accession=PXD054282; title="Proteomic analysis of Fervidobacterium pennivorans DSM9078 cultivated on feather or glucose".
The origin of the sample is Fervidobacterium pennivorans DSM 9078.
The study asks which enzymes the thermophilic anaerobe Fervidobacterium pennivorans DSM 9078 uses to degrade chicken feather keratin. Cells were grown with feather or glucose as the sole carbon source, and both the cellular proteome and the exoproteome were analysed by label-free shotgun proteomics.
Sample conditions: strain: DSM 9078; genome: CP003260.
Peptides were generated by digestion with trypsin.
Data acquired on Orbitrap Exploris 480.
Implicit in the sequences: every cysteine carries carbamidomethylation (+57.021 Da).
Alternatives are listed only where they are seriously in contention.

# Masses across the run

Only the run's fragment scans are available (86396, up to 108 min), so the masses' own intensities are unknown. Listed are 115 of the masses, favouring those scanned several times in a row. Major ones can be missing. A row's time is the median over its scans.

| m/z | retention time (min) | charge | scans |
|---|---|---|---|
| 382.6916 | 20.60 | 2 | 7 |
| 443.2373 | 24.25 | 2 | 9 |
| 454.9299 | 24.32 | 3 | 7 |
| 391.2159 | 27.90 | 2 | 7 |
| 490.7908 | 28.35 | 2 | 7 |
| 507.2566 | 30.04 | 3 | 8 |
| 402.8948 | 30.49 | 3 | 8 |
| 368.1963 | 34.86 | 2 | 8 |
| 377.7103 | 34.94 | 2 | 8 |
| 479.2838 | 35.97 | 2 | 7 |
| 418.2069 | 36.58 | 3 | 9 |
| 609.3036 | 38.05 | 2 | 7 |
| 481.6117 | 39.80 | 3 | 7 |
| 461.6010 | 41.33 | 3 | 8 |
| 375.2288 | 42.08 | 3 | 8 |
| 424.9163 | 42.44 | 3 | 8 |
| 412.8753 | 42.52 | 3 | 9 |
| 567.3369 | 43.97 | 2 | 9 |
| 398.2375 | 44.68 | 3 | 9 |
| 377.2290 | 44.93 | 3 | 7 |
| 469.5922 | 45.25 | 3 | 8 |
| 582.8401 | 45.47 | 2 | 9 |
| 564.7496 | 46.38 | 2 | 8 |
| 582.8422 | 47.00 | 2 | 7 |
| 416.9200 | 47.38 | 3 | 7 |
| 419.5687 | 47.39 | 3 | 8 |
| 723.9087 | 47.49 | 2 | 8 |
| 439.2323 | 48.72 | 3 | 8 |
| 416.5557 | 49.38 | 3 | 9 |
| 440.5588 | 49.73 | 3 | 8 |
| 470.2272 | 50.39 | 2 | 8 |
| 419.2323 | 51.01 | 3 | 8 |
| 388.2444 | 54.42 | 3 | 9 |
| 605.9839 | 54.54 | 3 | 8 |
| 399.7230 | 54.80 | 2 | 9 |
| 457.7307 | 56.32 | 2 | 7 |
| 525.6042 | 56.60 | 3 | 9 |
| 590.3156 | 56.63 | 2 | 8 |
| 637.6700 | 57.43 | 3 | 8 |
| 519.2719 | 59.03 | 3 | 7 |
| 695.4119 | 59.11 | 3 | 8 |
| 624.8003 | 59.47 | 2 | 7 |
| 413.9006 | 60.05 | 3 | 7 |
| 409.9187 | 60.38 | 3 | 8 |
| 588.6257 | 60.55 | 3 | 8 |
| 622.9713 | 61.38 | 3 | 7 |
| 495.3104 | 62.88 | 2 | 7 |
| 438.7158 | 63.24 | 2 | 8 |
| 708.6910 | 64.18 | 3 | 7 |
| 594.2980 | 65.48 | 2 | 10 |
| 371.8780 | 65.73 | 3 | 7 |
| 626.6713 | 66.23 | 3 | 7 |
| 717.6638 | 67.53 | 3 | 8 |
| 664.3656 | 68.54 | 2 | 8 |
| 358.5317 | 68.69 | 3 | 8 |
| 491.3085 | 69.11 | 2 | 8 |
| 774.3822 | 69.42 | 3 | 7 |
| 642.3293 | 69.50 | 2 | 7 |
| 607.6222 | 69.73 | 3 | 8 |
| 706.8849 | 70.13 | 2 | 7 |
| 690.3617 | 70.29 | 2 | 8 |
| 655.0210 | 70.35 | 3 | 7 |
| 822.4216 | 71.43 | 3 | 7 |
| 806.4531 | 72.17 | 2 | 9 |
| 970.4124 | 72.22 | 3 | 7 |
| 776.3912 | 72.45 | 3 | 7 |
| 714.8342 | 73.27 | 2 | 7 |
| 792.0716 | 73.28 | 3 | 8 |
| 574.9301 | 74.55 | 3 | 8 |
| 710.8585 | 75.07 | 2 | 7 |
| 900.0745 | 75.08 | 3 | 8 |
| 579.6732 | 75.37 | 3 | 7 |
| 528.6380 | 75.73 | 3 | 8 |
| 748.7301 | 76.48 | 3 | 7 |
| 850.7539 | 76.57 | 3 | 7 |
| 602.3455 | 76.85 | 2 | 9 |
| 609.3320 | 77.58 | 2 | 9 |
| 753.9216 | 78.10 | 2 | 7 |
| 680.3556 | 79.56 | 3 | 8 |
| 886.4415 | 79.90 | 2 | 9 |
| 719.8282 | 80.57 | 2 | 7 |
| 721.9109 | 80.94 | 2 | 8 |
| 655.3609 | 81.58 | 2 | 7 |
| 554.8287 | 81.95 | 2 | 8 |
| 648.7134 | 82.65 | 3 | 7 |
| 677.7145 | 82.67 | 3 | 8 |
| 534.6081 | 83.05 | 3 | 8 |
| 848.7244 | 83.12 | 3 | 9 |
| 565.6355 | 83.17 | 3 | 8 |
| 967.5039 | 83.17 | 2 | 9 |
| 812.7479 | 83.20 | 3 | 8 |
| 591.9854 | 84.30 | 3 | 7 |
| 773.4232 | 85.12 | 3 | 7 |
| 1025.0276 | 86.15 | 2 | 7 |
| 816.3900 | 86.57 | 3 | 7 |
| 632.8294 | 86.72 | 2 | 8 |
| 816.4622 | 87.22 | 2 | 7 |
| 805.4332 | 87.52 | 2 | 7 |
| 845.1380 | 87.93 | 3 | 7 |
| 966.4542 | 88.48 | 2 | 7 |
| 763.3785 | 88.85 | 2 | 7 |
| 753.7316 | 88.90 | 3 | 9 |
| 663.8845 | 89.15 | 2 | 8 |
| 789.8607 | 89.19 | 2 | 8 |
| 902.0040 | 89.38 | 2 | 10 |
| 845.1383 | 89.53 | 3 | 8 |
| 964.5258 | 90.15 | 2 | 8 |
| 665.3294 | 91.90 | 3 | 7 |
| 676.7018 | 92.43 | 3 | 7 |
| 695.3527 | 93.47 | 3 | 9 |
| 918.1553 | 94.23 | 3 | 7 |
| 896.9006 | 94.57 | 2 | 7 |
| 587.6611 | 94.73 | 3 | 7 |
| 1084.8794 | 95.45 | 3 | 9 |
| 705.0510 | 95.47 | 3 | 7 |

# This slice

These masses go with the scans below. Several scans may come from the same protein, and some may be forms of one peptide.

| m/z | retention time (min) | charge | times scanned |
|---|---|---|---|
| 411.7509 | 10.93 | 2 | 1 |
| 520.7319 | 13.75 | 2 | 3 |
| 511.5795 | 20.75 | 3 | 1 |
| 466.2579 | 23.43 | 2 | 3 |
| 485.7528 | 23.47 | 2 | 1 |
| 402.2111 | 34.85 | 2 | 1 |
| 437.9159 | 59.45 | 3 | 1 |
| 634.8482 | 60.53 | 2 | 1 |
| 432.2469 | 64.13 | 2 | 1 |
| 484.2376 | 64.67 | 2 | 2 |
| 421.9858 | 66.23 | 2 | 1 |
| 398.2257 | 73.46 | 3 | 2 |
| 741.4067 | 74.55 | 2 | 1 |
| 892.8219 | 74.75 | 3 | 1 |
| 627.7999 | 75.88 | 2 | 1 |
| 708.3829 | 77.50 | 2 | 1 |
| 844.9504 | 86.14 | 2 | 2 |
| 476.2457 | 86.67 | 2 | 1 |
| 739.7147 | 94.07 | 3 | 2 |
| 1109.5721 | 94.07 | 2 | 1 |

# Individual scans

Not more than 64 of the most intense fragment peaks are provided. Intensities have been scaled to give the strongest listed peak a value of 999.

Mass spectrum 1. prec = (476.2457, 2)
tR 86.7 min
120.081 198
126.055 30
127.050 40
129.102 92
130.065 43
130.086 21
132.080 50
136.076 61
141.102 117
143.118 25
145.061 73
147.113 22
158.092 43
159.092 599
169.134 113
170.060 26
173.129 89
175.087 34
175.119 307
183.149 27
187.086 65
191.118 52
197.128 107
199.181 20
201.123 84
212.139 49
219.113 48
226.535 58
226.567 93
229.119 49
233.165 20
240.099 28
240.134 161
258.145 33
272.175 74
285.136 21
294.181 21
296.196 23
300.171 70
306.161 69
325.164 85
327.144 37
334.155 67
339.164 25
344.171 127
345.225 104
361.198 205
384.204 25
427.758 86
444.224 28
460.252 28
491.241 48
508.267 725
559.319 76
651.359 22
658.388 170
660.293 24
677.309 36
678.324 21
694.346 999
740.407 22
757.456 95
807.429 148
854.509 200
Peak assignments: imm. F (120.08); b2-H2O (127.05); b2 (145.06); y1-NH3 (158.09); imm. W (159.09); internal SL-CO (173.13); y1 (175.12); internal SL (201.12); b3-H2O (240.13); b3 (258.15); internal LW-CO (272.18); internal LW (300.17); internal WF-CO (306.16); internal WF (334.16); y4-NH3^2 (339.16); y2-NH3 (344.17); y2 (361.20); b4 (444.22); y3-NH3 (491.24); y3 (508.27); y4 (694.35); y5 (807.43)
ID: GSLWFWR
Chance of being right: 99%
Lower-ranked matches: none
Protein: Amino acid/amide ABC transporter ATP-binding protein 1, HAAT family (Ferpe_1494, H9UDH0)

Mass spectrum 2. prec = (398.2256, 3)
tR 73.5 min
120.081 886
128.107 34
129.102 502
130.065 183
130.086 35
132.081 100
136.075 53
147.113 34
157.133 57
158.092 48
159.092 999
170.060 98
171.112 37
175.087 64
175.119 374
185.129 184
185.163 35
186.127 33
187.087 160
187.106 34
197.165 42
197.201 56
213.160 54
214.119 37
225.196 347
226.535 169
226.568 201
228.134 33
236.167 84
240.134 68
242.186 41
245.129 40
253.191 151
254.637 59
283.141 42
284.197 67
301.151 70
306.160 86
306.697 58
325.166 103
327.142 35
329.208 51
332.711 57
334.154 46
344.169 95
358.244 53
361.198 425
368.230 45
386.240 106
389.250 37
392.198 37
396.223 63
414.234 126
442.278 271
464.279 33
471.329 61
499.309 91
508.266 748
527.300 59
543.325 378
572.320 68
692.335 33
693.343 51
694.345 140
Compared with scan 1, the neutral mass is about 241.18 Da heavier. Recurring here: that scan's y1, y2, y3 and y4. Shifted by that mass: that scan's b2 to 386.24 (b4 here).
Peak assignments: imm. F (120.08); y1-NH3 (158.09); imm. W (159.09); y1 (175.12); b2 (242.19); y3^2 (254.64); internal WF-CO (306.16); internal WF (334.15); y2-NH3 (344.17); a4 (358.24); y2 (361.20); b4-H2O (368.23); b4 (386.24); y3 (508.27); y4 (694.35)
ID: IKGSLWFWR
Chance of being right: 99%
Lower-ranked matches: none
Protein: Amino acid/amide ABC transporter ATP-binding protein 1, HAAT family (Ferpe_1494, H9UDH0)

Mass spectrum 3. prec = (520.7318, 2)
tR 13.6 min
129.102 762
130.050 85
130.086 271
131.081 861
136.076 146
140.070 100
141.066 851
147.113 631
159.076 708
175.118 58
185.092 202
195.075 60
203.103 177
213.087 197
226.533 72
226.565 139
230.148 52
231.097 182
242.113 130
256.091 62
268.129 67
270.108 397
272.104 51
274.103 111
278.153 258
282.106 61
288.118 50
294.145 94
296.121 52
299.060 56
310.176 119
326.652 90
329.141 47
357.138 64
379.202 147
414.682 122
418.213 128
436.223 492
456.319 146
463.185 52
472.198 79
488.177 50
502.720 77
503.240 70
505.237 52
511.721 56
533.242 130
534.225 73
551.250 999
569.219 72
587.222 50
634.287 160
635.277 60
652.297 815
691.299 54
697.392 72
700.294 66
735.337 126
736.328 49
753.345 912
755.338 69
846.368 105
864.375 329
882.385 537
Peak assignments: nothing assigned
ID: not identified

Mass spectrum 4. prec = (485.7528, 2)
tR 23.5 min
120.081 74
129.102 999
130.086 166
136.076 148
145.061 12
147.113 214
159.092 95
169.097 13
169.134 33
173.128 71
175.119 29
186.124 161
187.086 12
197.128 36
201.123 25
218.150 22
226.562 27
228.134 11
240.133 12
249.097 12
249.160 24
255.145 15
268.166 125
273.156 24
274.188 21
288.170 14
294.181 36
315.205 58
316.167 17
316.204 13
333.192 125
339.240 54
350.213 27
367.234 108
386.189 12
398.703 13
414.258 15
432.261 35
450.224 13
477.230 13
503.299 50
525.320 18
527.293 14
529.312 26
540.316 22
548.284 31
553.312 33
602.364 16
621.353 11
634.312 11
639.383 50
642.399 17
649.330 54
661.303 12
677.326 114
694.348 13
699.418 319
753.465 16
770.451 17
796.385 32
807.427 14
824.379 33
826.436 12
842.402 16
Peak assignments: imm. F (120.08); y1-H2O (129.10); y1-NH3 (130.09); imm. Y (136.08); y1 (147.11); a2 (249.16); y2 (294.18); b4 (548.28); a5 (649.33); b5 (677.33); y5 (694.35); y6 (807.43)
ID: YIRDEFK
Chance of being right: 99%
Lower-ranked matches: none
Protein: Amino acid/amide ABC transporter ATP-binding protein 1, HAAT family (Ferpe_1494, H9UDH0)

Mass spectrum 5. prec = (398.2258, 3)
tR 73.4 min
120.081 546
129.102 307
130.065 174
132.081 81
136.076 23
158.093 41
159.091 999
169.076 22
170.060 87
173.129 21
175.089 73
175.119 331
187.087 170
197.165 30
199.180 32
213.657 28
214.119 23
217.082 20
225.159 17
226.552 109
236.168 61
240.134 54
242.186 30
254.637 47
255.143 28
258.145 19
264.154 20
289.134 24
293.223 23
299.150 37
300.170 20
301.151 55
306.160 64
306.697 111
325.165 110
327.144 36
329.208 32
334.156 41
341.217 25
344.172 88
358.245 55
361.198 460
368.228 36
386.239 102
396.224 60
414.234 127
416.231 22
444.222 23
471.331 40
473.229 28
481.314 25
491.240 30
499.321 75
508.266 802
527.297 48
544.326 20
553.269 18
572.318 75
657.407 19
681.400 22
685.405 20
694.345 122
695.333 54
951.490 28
Same precursor as scan 2 and at about the same time. Shared peaks include scan 2's b2, b4, y1, y2, y3, y3^2 and y4.
Peak assignments: imm. F (120.08); y1-NH3 (158.09); imm. W (159.09); y1 (175.12); b2-NH3 (225.16); internal GSL-H2O (240.13); b2 (242.19); y3^2 (254.64); internal GSL (258.15); internal LW (300.17); internal WF-CO (306.16); internal WF (334.16); y2-NH3 (344.17); a4 (358.25); y2 (361.20); b4-H2O (368.23); b4 (386.24); internal GSLW (444.22); a5 (471.33); b5-H2O (481.31); y3-NH3 (491.24); b5 (499.32); y3 (508.27); a6 (657.41); b6 (685.41); y4 (694.35); y7 (951.49)
ID: IKGSLWFWR
Chance of being right: 98%
Lower-ranked matches: none
Protein: Amino acid/amide ABC transporter ATP-binding protein 1, HAAT family (Ferpe_1494, H9UDH0)

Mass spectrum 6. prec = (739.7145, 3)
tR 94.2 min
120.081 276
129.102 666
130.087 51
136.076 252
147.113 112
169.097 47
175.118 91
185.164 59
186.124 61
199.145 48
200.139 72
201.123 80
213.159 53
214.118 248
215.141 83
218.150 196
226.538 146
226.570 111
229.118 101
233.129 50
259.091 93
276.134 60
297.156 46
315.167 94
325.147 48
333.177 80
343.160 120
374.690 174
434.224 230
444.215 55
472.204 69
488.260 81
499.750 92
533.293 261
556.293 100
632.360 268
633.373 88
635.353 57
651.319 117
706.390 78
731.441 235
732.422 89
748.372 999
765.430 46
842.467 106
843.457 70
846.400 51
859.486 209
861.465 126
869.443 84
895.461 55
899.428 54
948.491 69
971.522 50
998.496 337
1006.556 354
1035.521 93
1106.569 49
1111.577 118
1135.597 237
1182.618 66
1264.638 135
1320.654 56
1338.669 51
Peak assignments: a2 (129.10); imm. Y (136.08); y1 (175.12); internal SL (201.12); internal LD (229.12); y6^2 (374.69); y4 (488.26); b9^2 (499.75); b10^2 (556.29); b6 (635.35); y5 (651.32); b7 (706.39); y6 (748.37); y7 (861.47); b8 (869.44); y8 (948.49); b9 (998.50); y9 (1035.52); y10 (1106.57); b10 (1111.58); b11 (1182.62); b13-H2O (1338.67)
ID: VGLDHLAYELASSLPYGQQR
Chance of being right: 99%
Lower-ranked matches: none
Protein: Amino acid/amide ABC transporter ATP-binding protein 1, HAAT family (Ferpe_1494, H9UDH0)

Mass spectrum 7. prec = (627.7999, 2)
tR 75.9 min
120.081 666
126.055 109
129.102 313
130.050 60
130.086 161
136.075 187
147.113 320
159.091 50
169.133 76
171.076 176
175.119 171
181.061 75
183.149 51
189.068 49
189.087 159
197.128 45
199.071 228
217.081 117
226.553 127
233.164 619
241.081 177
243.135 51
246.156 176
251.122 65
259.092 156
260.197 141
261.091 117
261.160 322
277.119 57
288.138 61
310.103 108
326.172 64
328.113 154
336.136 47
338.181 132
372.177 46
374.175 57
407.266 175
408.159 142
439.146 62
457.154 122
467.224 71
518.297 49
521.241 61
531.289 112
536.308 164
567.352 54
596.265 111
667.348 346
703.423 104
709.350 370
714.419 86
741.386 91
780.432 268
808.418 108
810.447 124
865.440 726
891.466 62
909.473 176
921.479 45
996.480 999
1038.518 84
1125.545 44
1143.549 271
Peak assignments: imm. F (120.08); y1-H2O (129.10); y1-NH3 (130.09); y1 (147.11); a2 (189.09); b2-H2O (199.07); b2 (217.08); y2 (260.20); b3-H2O (328.11); internal EEL (372.18); internal ELM (374.18); y3 (407.27); internal MEF (408.16); b4-H2O (457.15); y4-H2O (518.30); internal LMEF (521.24); y4 (536.31); y5 (667.35); y6 (780.43); y7-H2O (891.47); y7 (909.47); y8 (1038.52); y9 (1125.55)
ID: ESEELMEFIK
Chance of being right: 99%
Lower-ranked matches: none
Protein: Amino acid/amide ABC transporter ATP-binding protein 1, HAAT family (Ferpe_1494, H9UDH0)

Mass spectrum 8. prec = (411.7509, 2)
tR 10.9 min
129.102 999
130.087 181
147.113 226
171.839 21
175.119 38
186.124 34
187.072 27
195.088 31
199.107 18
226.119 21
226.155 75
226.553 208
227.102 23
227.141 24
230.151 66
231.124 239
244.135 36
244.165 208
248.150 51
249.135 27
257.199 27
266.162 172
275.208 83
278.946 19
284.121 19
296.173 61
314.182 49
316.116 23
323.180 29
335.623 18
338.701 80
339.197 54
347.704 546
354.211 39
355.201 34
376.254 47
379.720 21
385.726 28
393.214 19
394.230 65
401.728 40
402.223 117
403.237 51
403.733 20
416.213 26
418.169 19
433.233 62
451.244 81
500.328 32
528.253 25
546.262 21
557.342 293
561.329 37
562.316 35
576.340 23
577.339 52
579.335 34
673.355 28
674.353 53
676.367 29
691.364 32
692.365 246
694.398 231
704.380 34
Peak assignments: y1-H2O (129.10); y1-NH3 (130.09); y1 (147.11); internal GK (186.12); internal HG (195.09); internal QP (226.12); y2-H2O (226.16); y2-NH3 (227.14); y2 (244.17); b2-H2O (248.15); b2-NH3 (249.14); b2 (266.16); internal GKQ (314.18); b3 (323.18); b6^2 (338.70); y6-NH3^2 (339.20); y6^2 (347.70); y3-H2O (354.21); y3-NH3 (355.20); p-NH3^2 (403.24); internal HGKQ (451.24); y4 (500.33); y5 (557.34); b5-H2O (561.33); b5-NH3 (562.32); b5 (579.34); y6 (694.40)
ID: KHGKQPK
Chance of being right: 99%
Lower-ranked matches: none
Protein: Amino acid/amide ABC transporter ATP-binding protein 1, HAAT family (Ferpe_1494, H9UDH0)
Probably co-isolated: KDAETKK [z=2] - y2 (275.21); y3 (376.25); y5 (576.34); b6 (673.36); y6 (691.36)

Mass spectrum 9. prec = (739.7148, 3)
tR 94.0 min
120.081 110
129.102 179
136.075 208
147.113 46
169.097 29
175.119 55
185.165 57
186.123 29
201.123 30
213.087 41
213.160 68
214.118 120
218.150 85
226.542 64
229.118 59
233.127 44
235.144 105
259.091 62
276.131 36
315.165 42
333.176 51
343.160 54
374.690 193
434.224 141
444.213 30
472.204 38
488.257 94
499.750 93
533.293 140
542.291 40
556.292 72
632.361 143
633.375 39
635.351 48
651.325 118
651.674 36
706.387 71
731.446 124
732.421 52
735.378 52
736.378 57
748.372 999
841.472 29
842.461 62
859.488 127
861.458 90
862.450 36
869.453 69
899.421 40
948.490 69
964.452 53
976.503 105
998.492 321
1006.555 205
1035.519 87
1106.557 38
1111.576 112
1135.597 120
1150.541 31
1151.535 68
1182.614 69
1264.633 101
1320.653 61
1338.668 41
The same precursor as scan 6 and at about the same time. The peaks in common include that scan's y4, y5, y6, y6^2, y7, y8, y9 and y10.
Peak assignments: a2 (129.10); imm. Y (136.08); y1 (175.12); internal SL (201.12); internal LD (229.12); y6^2 (374.69); y4 (488.26); b9^2 (499.75); b10^2 (556.29); b6 (635.35); y5 (651.33); b7 (706.39); b14^2 (735.38); y6 (748.37); y7 (861.46); b8 (869.45); y8 (948.49); b9 (998.49); y9 (1035.52); y10 (1106.56); b10 (1111.58); b11 (1182.61); b13-H2O (1338.67)
ID: VGLDHLAYELASSLPYGQQR
Chance of being right: 99%
Lower-ranked matches: none
Protein: Amino acid/amide ABC transporter ATP-binding protein 1, HAAT family (Ferpe_1494, H9UDH0)

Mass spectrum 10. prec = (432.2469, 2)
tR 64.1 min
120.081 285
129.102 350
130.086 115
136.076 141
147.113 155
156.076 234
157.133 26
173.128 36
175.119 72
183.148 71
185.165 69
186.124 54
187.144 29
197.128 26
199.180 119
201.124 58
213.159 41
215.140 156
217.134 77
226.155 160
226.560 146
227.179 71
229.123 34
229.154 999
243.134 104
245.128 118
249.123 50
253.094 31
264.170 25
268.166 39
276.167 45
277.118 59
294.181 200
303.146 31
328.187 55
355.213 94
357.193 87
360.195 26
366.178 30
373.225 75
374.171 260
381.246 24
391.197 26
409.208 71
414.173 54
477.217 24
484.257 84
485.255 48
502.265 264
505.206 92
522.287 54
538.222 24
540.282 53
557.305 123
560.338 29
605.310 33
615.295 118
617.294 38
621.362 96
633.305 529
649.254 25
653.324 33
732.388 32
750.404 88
Peak assignments: imm. F (120.08); y1-H2O (129.10); y1-NH3 (130.09); y1 (147.11); a2 (215.14); b2 (243.13); y2 (294.18); internal VLD (328.19); y3-H2O (391.20); y3 (409.21); y4 (522.29); y5 (621.36); y6-H2O (732.39); y6 (750.40)
ID: IEVLDFK
Chance of being right: 99%
Lower-ranked matches: none
Protein: DUF4897 domain-containing protein (Ferpe_1951, H9UEQ7)

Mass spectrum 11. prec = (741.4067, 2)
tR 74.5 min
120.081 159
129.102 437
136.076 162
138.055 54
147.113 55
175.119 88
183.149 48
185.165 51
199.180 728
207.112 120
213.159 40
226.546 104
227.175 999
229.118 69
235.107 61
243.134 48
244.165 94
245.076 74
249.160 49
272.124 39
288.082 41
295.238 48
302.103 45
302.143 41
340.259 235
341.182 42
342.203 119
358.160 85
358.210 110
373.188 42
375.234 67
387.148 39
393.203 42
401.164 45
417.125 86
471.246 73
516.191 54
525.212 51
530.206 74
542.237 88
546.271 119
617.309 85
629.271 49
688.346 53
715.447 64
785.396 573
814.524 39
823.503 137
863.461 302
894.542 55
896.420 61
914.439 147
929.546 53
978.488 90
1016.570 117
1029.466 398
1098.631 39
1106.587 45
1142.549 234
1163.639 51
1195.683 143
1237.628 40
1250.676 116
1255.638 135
Peak assignments: y1-H2O (129.10); y1 (147.11); a2 (199.18); b2 (227.18); internal LD (229.12); y2 (244.17); internal DE (245.08); b3 (340.26); y3-NH3 (341.18); internal LLD (342.20); internal LDE (358.16); y3 (358.21); y8^2 (393.20); internal LLDE (471.25); internal PAAGMN (542.24); y5 (546.27); y6 (617.31); y7 (688.35); y8 (785.40); y9 (914.44); y10 (1029.47); b11-H2O (1106.59); y11 (1142.55); y12-H2O (1237.63); y12 (1255.64)
ID: LLLLDEPAAGMNPK
Chance of being right: 99%
Lower-ranked matches: none
Protein: Amino acid/amide ABC transporter ATP-binding protein 1, HAAT family (Ferpe_1494, H9UDH0)

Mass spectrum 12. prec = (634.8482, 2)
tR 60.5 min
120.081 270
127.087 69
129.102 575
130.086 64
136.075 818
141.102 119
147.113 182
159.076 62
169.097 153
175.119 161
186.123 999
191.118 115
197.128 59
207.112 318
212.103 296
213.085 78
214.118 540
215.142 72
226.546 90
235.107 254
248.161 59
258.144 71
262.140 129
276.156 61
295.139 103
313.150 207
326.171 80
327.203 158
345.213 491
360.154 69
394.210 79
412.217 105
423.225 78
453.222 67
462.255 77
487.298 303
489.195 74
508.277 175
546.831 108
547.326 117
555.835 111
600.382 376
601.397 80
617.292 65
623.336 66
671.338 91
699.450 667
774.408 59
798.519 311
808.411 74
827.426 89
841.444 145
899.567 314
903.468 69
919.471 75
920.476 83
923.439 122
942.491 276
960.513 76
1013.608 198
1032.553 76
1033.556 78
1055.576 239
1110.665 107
Peak assignments: y1-H2O (129.10); y1-NH3 (130.09); imm. Y (136.08); y1 (147.11); a2 (186.12); b2 (214.12); y2 (248.16); b3 (327.20); y3 (345.21); y7-H2O^2 (412.22); y4 (508.28); y5 (671.34); y7 (841.44); y8 (942.49); y9 (1055.58)
ID: NVITGIYYPTK
Chance of being right: 99%
Lower-ranked matches: none
Protein: Amino acid/amide ABC transporter ATP-binding protein 1, HAAT family (Ferpe_1494, H9UDH0)

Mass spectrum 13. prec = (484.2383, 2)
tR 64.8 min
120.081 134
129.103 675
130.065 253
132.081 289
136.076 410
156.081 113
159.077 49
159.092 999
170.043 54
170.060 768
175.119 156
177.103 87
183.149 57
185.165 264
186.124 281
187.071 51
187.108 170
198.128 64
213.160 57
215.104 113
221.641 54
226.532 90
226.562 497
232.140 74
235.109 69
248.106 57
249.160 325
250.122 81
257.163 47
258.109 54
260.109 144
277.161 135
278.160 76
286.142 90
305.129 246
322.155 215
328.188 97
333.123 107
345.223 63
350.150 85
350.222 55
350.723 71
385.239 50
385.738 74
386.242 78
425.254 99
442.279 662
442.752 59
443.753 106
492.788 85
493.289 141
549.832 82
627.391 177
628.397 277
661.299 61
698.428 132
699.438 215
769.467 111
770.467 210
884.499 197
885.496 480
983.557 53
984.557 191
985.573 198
Peak assignments: nothing assigned
ID: none found

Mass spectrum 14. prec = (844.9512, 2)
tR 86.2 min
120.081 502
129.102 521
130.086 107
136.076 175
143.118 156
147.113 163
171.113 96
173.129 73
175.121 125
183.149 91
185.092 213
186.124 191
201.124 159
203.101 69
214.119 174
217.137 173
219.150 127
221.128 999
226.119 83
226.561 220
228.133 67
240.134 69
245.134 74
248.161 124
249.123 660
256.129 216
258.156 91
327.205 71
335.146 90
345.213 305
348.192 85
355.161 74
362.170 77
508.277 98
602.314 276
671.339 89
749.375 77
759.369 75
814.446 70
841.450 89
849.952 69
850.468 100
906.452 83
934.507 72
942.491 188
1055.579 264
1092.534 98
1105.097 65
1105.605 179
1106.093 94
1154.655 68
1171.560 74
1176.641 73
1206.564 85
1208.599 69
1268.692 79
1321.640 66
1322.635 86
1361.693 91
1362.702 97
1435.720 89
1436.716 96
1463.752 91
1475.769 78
Relative to scan 12, the neutral mass is about 420.21 Da heavier. The peaks in common include that scan's y1, y2, y3, y4, y5, y7, y8 and y9.
Peak assignments: imm. F (120.08); y1-H2O (129.10); y1-NH3 (130.09); imm. Y (136.08); y1 (147.11); b2-H2O (185.09); b2 (203.10); y2 (248.16); b3-H2O (256.13); y3-H2O (327.21); y3 (345.21); internal YPT (362.17); y4 (508.28); y5 (671.34); y7 (841.45); y8 (942.49); y9 (1055.58); y10 (1154.66); y11 (1268.69)
ID: TTAFNVITGIYYPTK
Chance of being right: 99%
Lower-ranked matches: none
Protein: Amino acid/amide ABC transporter ATP-binding protein 1, HAAT family (Ferpe_1494, H9UDH0)

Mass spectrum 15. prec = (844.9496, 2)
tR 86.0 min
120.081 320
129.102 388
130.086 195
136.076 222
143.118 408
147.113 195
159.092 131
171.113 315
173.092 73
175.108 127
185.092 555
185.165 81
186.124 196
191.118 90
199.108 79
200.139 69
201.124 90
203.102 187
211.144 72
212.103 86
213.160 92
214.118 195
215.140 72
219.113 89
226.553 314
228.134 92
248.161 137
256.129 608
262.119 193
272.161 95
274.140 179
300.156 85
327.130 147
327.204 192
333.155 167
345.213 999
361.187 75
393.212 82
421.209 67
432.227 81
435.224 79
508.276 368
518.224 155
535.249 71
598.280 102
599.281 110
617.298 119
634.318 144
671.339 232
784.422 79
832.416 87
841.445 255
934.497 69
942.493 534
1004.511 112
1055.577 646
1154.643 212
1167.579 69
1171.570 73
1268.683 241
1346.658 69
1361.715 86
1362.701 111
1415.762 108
Same precursor as scan 14 and at about the same time. Shared peaks include that scan's y3, y4, y5, y7, y8, y9, y10 and y11.
Peak assignments: imm. F (120.08); y1-H2O (129.10); y1-NH3 (130.09); imm. Y (136.08); internal GI-CO (143.12); y1 (147.11); internal GI (171.11); internal TA (173.09); a2 (175.11); b2-H2O (185.09); internal VI-CO (185.17); internal NV-CO (186.12); internal AF-CO (191.12); internal PT (199.11); b2 (203.10); internal VI (213.16); internal NV (214.12); internal IT (215.14); internal AF (219.11); y2 (248.16); b3-H2O (256.13); internal FN (262.12); internal ITG (272.16); b3 (274.14); y3-H2O (327.20); internal AFN (333.16); y3 (345.21); internal FNV (361.19); a4 (393.21); b4 (421.21); internal AFNV (432.23); internal TGIY (435.22); y4 (508.28); b5-NH3 (518.22); b5 (535.25); b6-NH3 (617.30); b6 (634.32); y5 (671.34); y6 (784.42); y7 (841.45); y8 (942.49); y9 (1055.58); y10 (1154.64); y11 (1268.68); y12 (1415.76)
ID: TTAFNVITGIYYPTK
Chance of being right: 99%
Lower-ranked matches: none
Protein: Amino acid/amide ABC transporter ATP-binding protein 1, HAAT family (Ferpe_1494, H9UDH0)

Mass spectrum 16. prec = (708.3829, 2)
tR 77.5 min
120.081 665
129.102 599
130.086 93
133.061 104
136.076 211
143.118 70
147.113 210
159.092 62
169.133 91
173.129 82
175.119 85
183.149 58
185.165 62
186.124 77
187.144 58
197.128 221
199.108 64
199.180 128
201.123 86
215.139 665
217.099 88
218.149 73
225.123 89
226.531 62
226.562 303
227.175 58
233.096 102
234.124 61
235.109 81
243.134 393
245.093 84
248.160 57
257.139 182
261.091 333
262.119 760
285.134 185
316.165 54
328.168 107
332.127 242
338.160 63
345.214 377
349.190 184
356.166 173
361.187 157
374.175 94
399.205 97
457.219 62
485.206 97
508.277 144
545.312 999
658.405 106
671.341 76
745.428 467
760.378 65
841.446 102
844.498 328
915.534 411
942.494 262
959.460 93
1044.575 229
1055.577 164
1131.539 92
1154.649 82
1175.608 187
Relative to scan 12, the neutral mass is about 147.07 Da heavier. Recurring here: scan 12's y1, y2, y3, y4, y5, y7, y8 and y9. Moved by the same mass: that scan's b2 to 361.19 (b3 here).
Peak assignments: imm. F (120.08); y1-H2O (129.10); y1-NH3 (130.09); imm. Y (136.08); y1 (147.11); a2 (234.12); b2-NH3 (245.09); y2 (248.16); b2 (262.12); y3 (345.21); b3 (361.19); y4 (508.28); y5 (671.34); b7 (745.43); y7 (841.45); y8 (942.49); y9 (1055.58); y10 (1154.65)
ID: FNVITGIYYPTK
Chance of being right: 99%
Lower-ranked matches: none
Protein: Amino acid/amide ABC transporter ATP-binding protein 1, HAAT family (Ferpe_1494, H9UDH0)

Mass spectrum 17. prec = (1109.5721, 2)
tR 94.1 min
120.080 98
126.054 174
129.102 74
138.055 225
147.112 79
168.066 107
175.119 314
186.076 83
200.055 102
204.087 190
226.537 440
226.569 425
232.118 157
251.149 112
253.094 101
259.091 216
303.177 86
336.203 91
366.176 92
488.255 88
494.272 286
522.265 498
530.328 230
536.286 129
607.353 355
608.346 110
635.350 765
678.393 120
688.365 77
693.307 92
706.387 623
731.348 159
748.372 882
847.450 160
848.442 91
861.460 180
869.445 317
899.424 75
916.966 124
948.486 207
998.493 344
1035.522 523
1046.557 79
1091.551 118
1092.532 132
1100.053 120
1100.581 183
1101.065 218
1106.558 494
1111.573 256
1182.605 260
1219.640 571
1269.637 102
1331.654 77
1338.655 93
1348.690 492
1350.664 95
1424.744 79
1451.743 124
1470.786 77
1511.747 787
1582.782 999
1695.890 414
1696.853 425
Peak assignments: a2 (129.10); y1 (175.12); internal HL (251.15); internal DH (253.09); y2 (303.18); internal LDH (366.18); y4 (488.26); a5 (494.27); b5 (522.27); a6 (607.35); b6 (635.35); a7 (678.39); b7 (706.39); y6-NH3 (731.35); y6 (748.37); y15^2 (848.44); y7 (861.46); b8 (869.45); y16^2 (916.97); y8 (948.49); b9 (998.49); y9 (1035.52); p-H2O^2 (1100.05); y10 (1106.56); b10 (1111.57); b11 (1182.61); y11 (1219.64); b12 (1269.64); y12-NH3 (1331.65); b13-H2O (1338.66); y12 (1348.69); b14-H2O (1451.74); y13 (1511.75); y14 (1582.78)
ID: VGLDHLAYELASSLPYGQQR via the M+1 peak
Chance of being right: 99%
Lower-ranked matches: none
Protein: Amino acid/amide ABC transporter ATP-binding protein 1, HAAT family (Ferpe_1494, H9UDH0)

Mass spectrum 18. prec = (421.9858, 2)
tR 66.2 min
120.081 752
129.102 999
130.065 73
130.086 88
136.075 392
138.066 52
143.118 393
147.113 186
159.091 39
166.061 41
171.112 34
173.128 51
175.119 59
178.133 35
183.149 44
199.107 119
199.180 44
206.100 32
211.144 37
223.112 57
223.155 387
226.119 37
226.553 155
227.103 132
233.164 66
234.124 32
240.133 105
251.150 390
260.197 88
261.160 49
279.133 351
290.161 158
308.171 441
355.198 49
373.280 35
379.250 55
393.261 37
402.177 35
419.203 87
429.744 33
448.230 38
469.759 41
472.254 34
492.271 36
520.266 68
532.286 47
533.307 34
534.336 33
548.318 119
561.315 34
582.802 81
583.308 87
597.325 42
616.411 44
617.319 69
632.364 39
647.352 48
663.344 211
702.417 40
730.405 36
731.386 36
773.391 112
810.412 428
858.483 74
Peak assignments: nothing assigned
ID: none found

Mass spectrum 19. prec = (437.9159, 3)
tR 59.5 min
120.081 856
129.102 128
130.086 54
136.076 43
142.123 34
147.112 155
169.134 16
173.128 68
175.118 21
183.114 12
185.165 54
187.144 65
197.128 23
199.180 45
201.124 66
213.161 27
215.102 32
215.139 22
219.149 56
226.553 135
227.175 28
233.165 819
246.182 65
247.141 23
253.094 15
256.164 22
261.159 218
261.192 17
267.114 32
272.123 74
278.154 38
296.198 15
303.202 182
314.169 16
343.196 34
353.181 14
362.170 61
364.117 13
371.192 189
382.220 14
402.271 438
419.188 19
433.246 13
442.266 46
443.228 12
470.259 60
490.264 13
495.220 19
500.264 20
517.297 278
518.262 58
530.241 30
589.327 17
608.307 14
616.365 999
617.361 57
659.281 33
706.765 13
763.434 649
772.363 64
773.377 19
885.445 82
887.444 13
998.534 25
Peak assignments: y1-H2O (129.10); y1-NH3 (130.09); y1 (147.11); a2 (187.14); b2-H2O (197.13); b2 (215.14); y2 (278.15); b3-H2O (296.20); y7^2 (443.23); y4 (530.24); y5 (659.28); y6 (772.36); y7 (885.45); y8 (998.53)
ID: LTVILIEHDMK
Chance of being right: 90%
Lower-ranked matches: none
Protein: Amino acid/amide ABC transporter ATP-binding protein 1, HAAT family (Ferpe_1494, H9UDH0)
Probably co-isolated: LFVDVGVK [z=2] - y2 (246.18); b2 (261.16); y3 (303.20); y4 (402.27); y5 (517.30); y6 (616.37); y7 (763.43)

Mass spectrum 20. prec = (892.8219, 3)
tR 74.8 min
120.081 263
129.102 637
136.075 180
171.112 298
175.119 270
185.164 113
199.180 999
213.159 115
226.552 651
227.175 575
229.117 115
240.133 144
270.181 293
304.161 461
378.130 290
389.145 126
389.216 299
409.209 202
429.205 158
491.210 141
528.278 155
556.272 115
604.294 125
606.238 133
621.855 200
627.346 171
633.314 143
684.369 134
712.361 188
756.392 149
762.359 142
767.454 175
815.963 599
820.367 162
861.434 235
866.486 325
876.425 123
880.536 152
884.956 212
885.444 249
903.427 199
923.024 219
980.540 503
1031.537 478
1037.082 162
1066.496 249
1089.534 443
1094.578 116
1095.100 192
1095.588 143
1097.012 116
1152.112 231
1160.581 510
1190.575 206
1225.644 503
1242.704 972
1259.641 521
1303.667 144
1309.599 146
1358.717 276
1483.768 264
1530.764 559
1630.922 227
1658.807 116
Peak assignments: imm. F (120.08); imm. Y (136.08); y1 (175.12); a2 (199.18); b2 (227.18); internal FDD (378.13); internal PYK (389.22); internal IFDD (491.21); b5 (604.29); y11^2 (621.86); y7 (767.45); y14^2 (815.96); y15^2 (866.49); y8 (880.54); y16^2 (923.02); y17^2 (980.54); y18^2 (1037.08); y20^2 (1152.11); y21^2 (1225.64); y11 (1242.70); y14 (1630.92)
ID: IIFDDIDITPYKPHQITHLGIAR
Chance of being right: 99%
Lower-ranked matches: none
Protein: Amino acid/amide ABC transporter ATP-binding protein 1, HAAT family (Ferpe_1494, H9UDH0)

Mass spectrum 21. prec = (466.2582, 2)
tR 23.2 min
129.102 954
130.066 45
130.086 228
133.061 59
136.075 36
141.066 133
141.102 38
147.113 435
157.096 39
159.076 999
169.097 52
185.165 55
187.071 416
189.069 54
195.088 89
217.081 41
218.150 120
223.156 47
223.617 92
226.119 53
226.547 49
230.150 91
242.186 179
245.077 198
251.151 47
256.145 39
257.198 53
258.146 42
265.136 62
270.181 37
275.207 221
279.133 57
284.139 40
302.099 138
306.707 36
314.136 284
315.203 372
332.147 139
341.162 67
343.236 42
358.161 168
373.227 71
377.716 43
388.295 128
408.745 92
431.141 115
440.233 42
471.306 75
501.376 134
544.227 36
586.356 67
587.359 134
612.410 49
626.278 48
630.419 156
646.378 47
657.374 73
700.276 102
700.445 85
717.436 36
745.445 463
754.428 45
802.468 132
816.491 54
Peak assignments: y1-H2O (129.10); y1-NH3 (130.09); y1 (147.11); a2 (159.08); b2 (187.07); internal DE-CO (217.08); internal LK (242.19); internal DE (245.08); y2-H2O (257.20); y2 (275.21); b3 (302.10); y5-H2O^2 (306.71); internal DEI (358.16); y6^2 (373.23); y3 (388.30); y7^2 (408.75); b4 (431.14); y4 (501.38); b5 (544.23); y5-H2O (612.41); y5 (630.42); y6 (745.45); y7 (816.49)
ID: DADEILKK
Chance of being right: 99%
Lower-ranked matches: none
Protein: Amino acid/amide ABC transporter ATP-binding protein 1, HAAT family (Ferpe_1494, H9UDH0)
Probably co-isolated: GHHPQSPWGVPAK [z=3] - b2 (195.09); y2 (218.15); y3 (315.20); b3 (332.15); y6 (657.37); y7 (754.43)

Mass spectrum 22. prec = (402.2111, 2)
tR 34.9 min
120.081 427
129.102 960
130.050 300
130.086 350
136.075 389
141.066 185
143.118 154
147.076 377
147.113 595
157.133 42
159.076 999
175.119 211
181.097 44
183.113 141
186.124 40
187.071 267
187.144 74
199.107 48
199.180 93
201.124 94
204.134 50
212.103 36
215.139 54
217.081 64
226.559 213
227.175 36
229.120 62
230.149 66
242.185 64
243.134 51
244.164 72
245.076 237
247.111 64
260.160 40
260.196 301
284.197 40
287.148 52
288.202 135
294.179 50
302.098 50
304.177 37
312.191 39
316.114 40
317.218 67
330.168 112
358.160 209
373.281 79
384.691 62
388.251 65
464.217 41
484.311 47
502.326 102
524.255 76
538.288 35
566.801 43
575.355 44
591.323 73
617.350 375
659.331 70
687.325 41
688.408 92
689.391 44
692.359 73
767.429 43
Compared with scan 21, the neutral mass is about 128.09 Da lighter. The peaks in common include that scan's b2, b3 and y1. Shifted by that mass: that scan's y3 to 260.20 (y2 here), y4 to 373.28 (y3 here), y5 to 502.33 (y4 here), y6 to 617.35 (y5 here).
Peak assignments: y1-H2O (129.10); y1-NH3 (130.09); y1 (147.11); a2 (159.08); b2 (187.07); y2-H2O (242.19); y2 (260.20); b3 (302.10); internal ADE (316.11); internal DEI (358.16); y3 (373.28); y4-H2O (484.31); y4 (502.33); y5 (617.35)
ID: DADEILK
Chance of being right: 99%
Lower-ranked matches: none
Protein: Amino acid/amide ABC transporter ATP-binding protein 1, HAAT family (Ferpe_1494, H9UDH0)

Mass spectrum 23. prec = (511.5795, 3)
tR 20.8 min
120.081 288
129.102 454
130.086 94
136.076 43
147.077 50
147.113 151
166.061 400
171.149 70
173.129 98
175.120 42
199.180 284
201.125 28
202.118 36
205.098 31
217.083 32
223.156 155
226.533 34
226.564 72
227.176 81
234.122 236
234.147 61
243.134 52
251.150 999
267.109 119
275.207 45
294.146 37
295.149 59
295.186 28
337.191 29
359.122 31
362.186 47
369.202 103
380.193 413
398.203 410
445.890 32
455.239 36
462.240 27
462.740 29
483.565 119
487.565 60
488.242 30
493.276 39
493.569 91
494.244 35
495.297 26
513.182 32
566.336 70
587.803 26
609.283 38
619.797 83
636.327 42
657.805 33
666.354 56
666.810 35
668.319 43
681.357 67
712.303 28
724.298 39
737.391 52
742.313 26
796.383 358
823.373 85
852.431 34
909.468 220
Peak assignments: nothing assigned
ID: no reliable match

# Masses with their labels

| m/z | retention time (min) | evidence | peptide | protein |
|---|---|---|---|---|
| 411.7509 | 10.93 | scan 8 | KHGKQPK | Amino acid/amide ABC transporter ATP-binding protein 1, HAAT family (H9UDH0) |
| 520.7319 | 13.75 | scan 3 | unknown | - |
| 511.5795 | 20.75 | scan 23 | unknown | - |
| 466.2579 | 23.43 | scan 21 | DADEILKK | Amino acid/amide ABC transporter ATP-binding protein 1, HAAT family (H9UDH0) |
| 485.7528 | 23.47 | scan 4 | YIRDEFK | Amino acid/amide ABC transporter ATP-binding protein 1, HAAT family (H9UDH0) |
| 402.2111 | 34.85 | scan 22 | DADEILK | Amino acid/amide ABC transporter ATP-binding protein 1, HAAT family (H9UDH0) |
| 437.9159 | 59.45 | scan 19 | LTVILIEHDMK | Amino acid/amide ABC transporter ATP-binding protein 1, HAAT family (H9UDH0) |
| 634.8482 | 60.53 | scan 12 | NVITGIYYPTK | Amino acid/amide ABC transporter ATP-binding protein 1, HAAT family (H9UDH0) |
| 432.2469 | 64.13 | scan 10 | IEVLDFK | DUF4897 domain-containing protein (H9UEQ7) |
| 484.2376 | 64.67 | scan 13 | unknown | - |
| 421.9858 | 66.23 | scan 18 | unknown | - |
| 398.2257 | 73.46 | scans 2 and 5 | IKGSLWFWR | Amino acid/amide ABC transporter ATP-binding protein 1, HAAT family (H9UDH0) |
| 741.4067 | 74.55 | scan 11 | LLLLDEPAAGMNPK | Amino acid/amide ABC transporter ATP-binding protein 1, HAAT family (H9UDH0) |
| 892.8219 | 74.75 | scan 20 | IIFDDIDITPYKPHQITHLGIAR | Amino acid/amide ABC transporter ATP-binding protein 1, HAAT family (H9UDH0) |
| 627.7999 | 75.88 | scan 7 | ESEELMEFIK | Amino acid/amide ABC transporter ATP-binding protein 1, HAAT family (H9UDH0) |
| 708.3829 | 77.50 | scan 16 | FNVITGIYYPTK | Amino acid/amide ABC transporter ATP-binding protein 1, HAAT family (H9UDH0) |
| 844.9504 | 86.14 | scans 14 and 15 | TTAFNVITGIYYPTK | Amino acid/amide ABC transporter ATP-binding protein 1, HAAT family (H9UDH0) |
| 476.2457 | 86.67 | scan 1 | GSLWFWR | Amino acid/amide ABC transporter ATP-binding protein 1, HAAT family (H9UDH0) |
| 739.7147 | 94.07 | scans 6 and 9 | VGLDHLAYELASSLPYGQQR | Amino acid/amide ABC transporter ATP-binding protein 1, HAAT family (H9UDH0) |
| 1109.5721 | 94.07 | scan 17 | VGLDHLAYELASSLPYGQQR via the M+1 peak | Amino acid/amide ABC transporter ATP-binding protein 1, HAAT family (H9UDH0) |

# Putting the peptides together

- Scans 1, 2, 4, 5, 6, 7, 8, 9, 11, 12, 14, 15, 16, 17, 19, 20, 21 and 22: 14 peptides of Amino acid/amide ABC transporter ATP-binding protein 1, HAAT family (Ferpe_1494, H9UDH0). These scans cover residues 58-72, 75-97, 126-148, 173-192 and 206-247 of its 293 residues.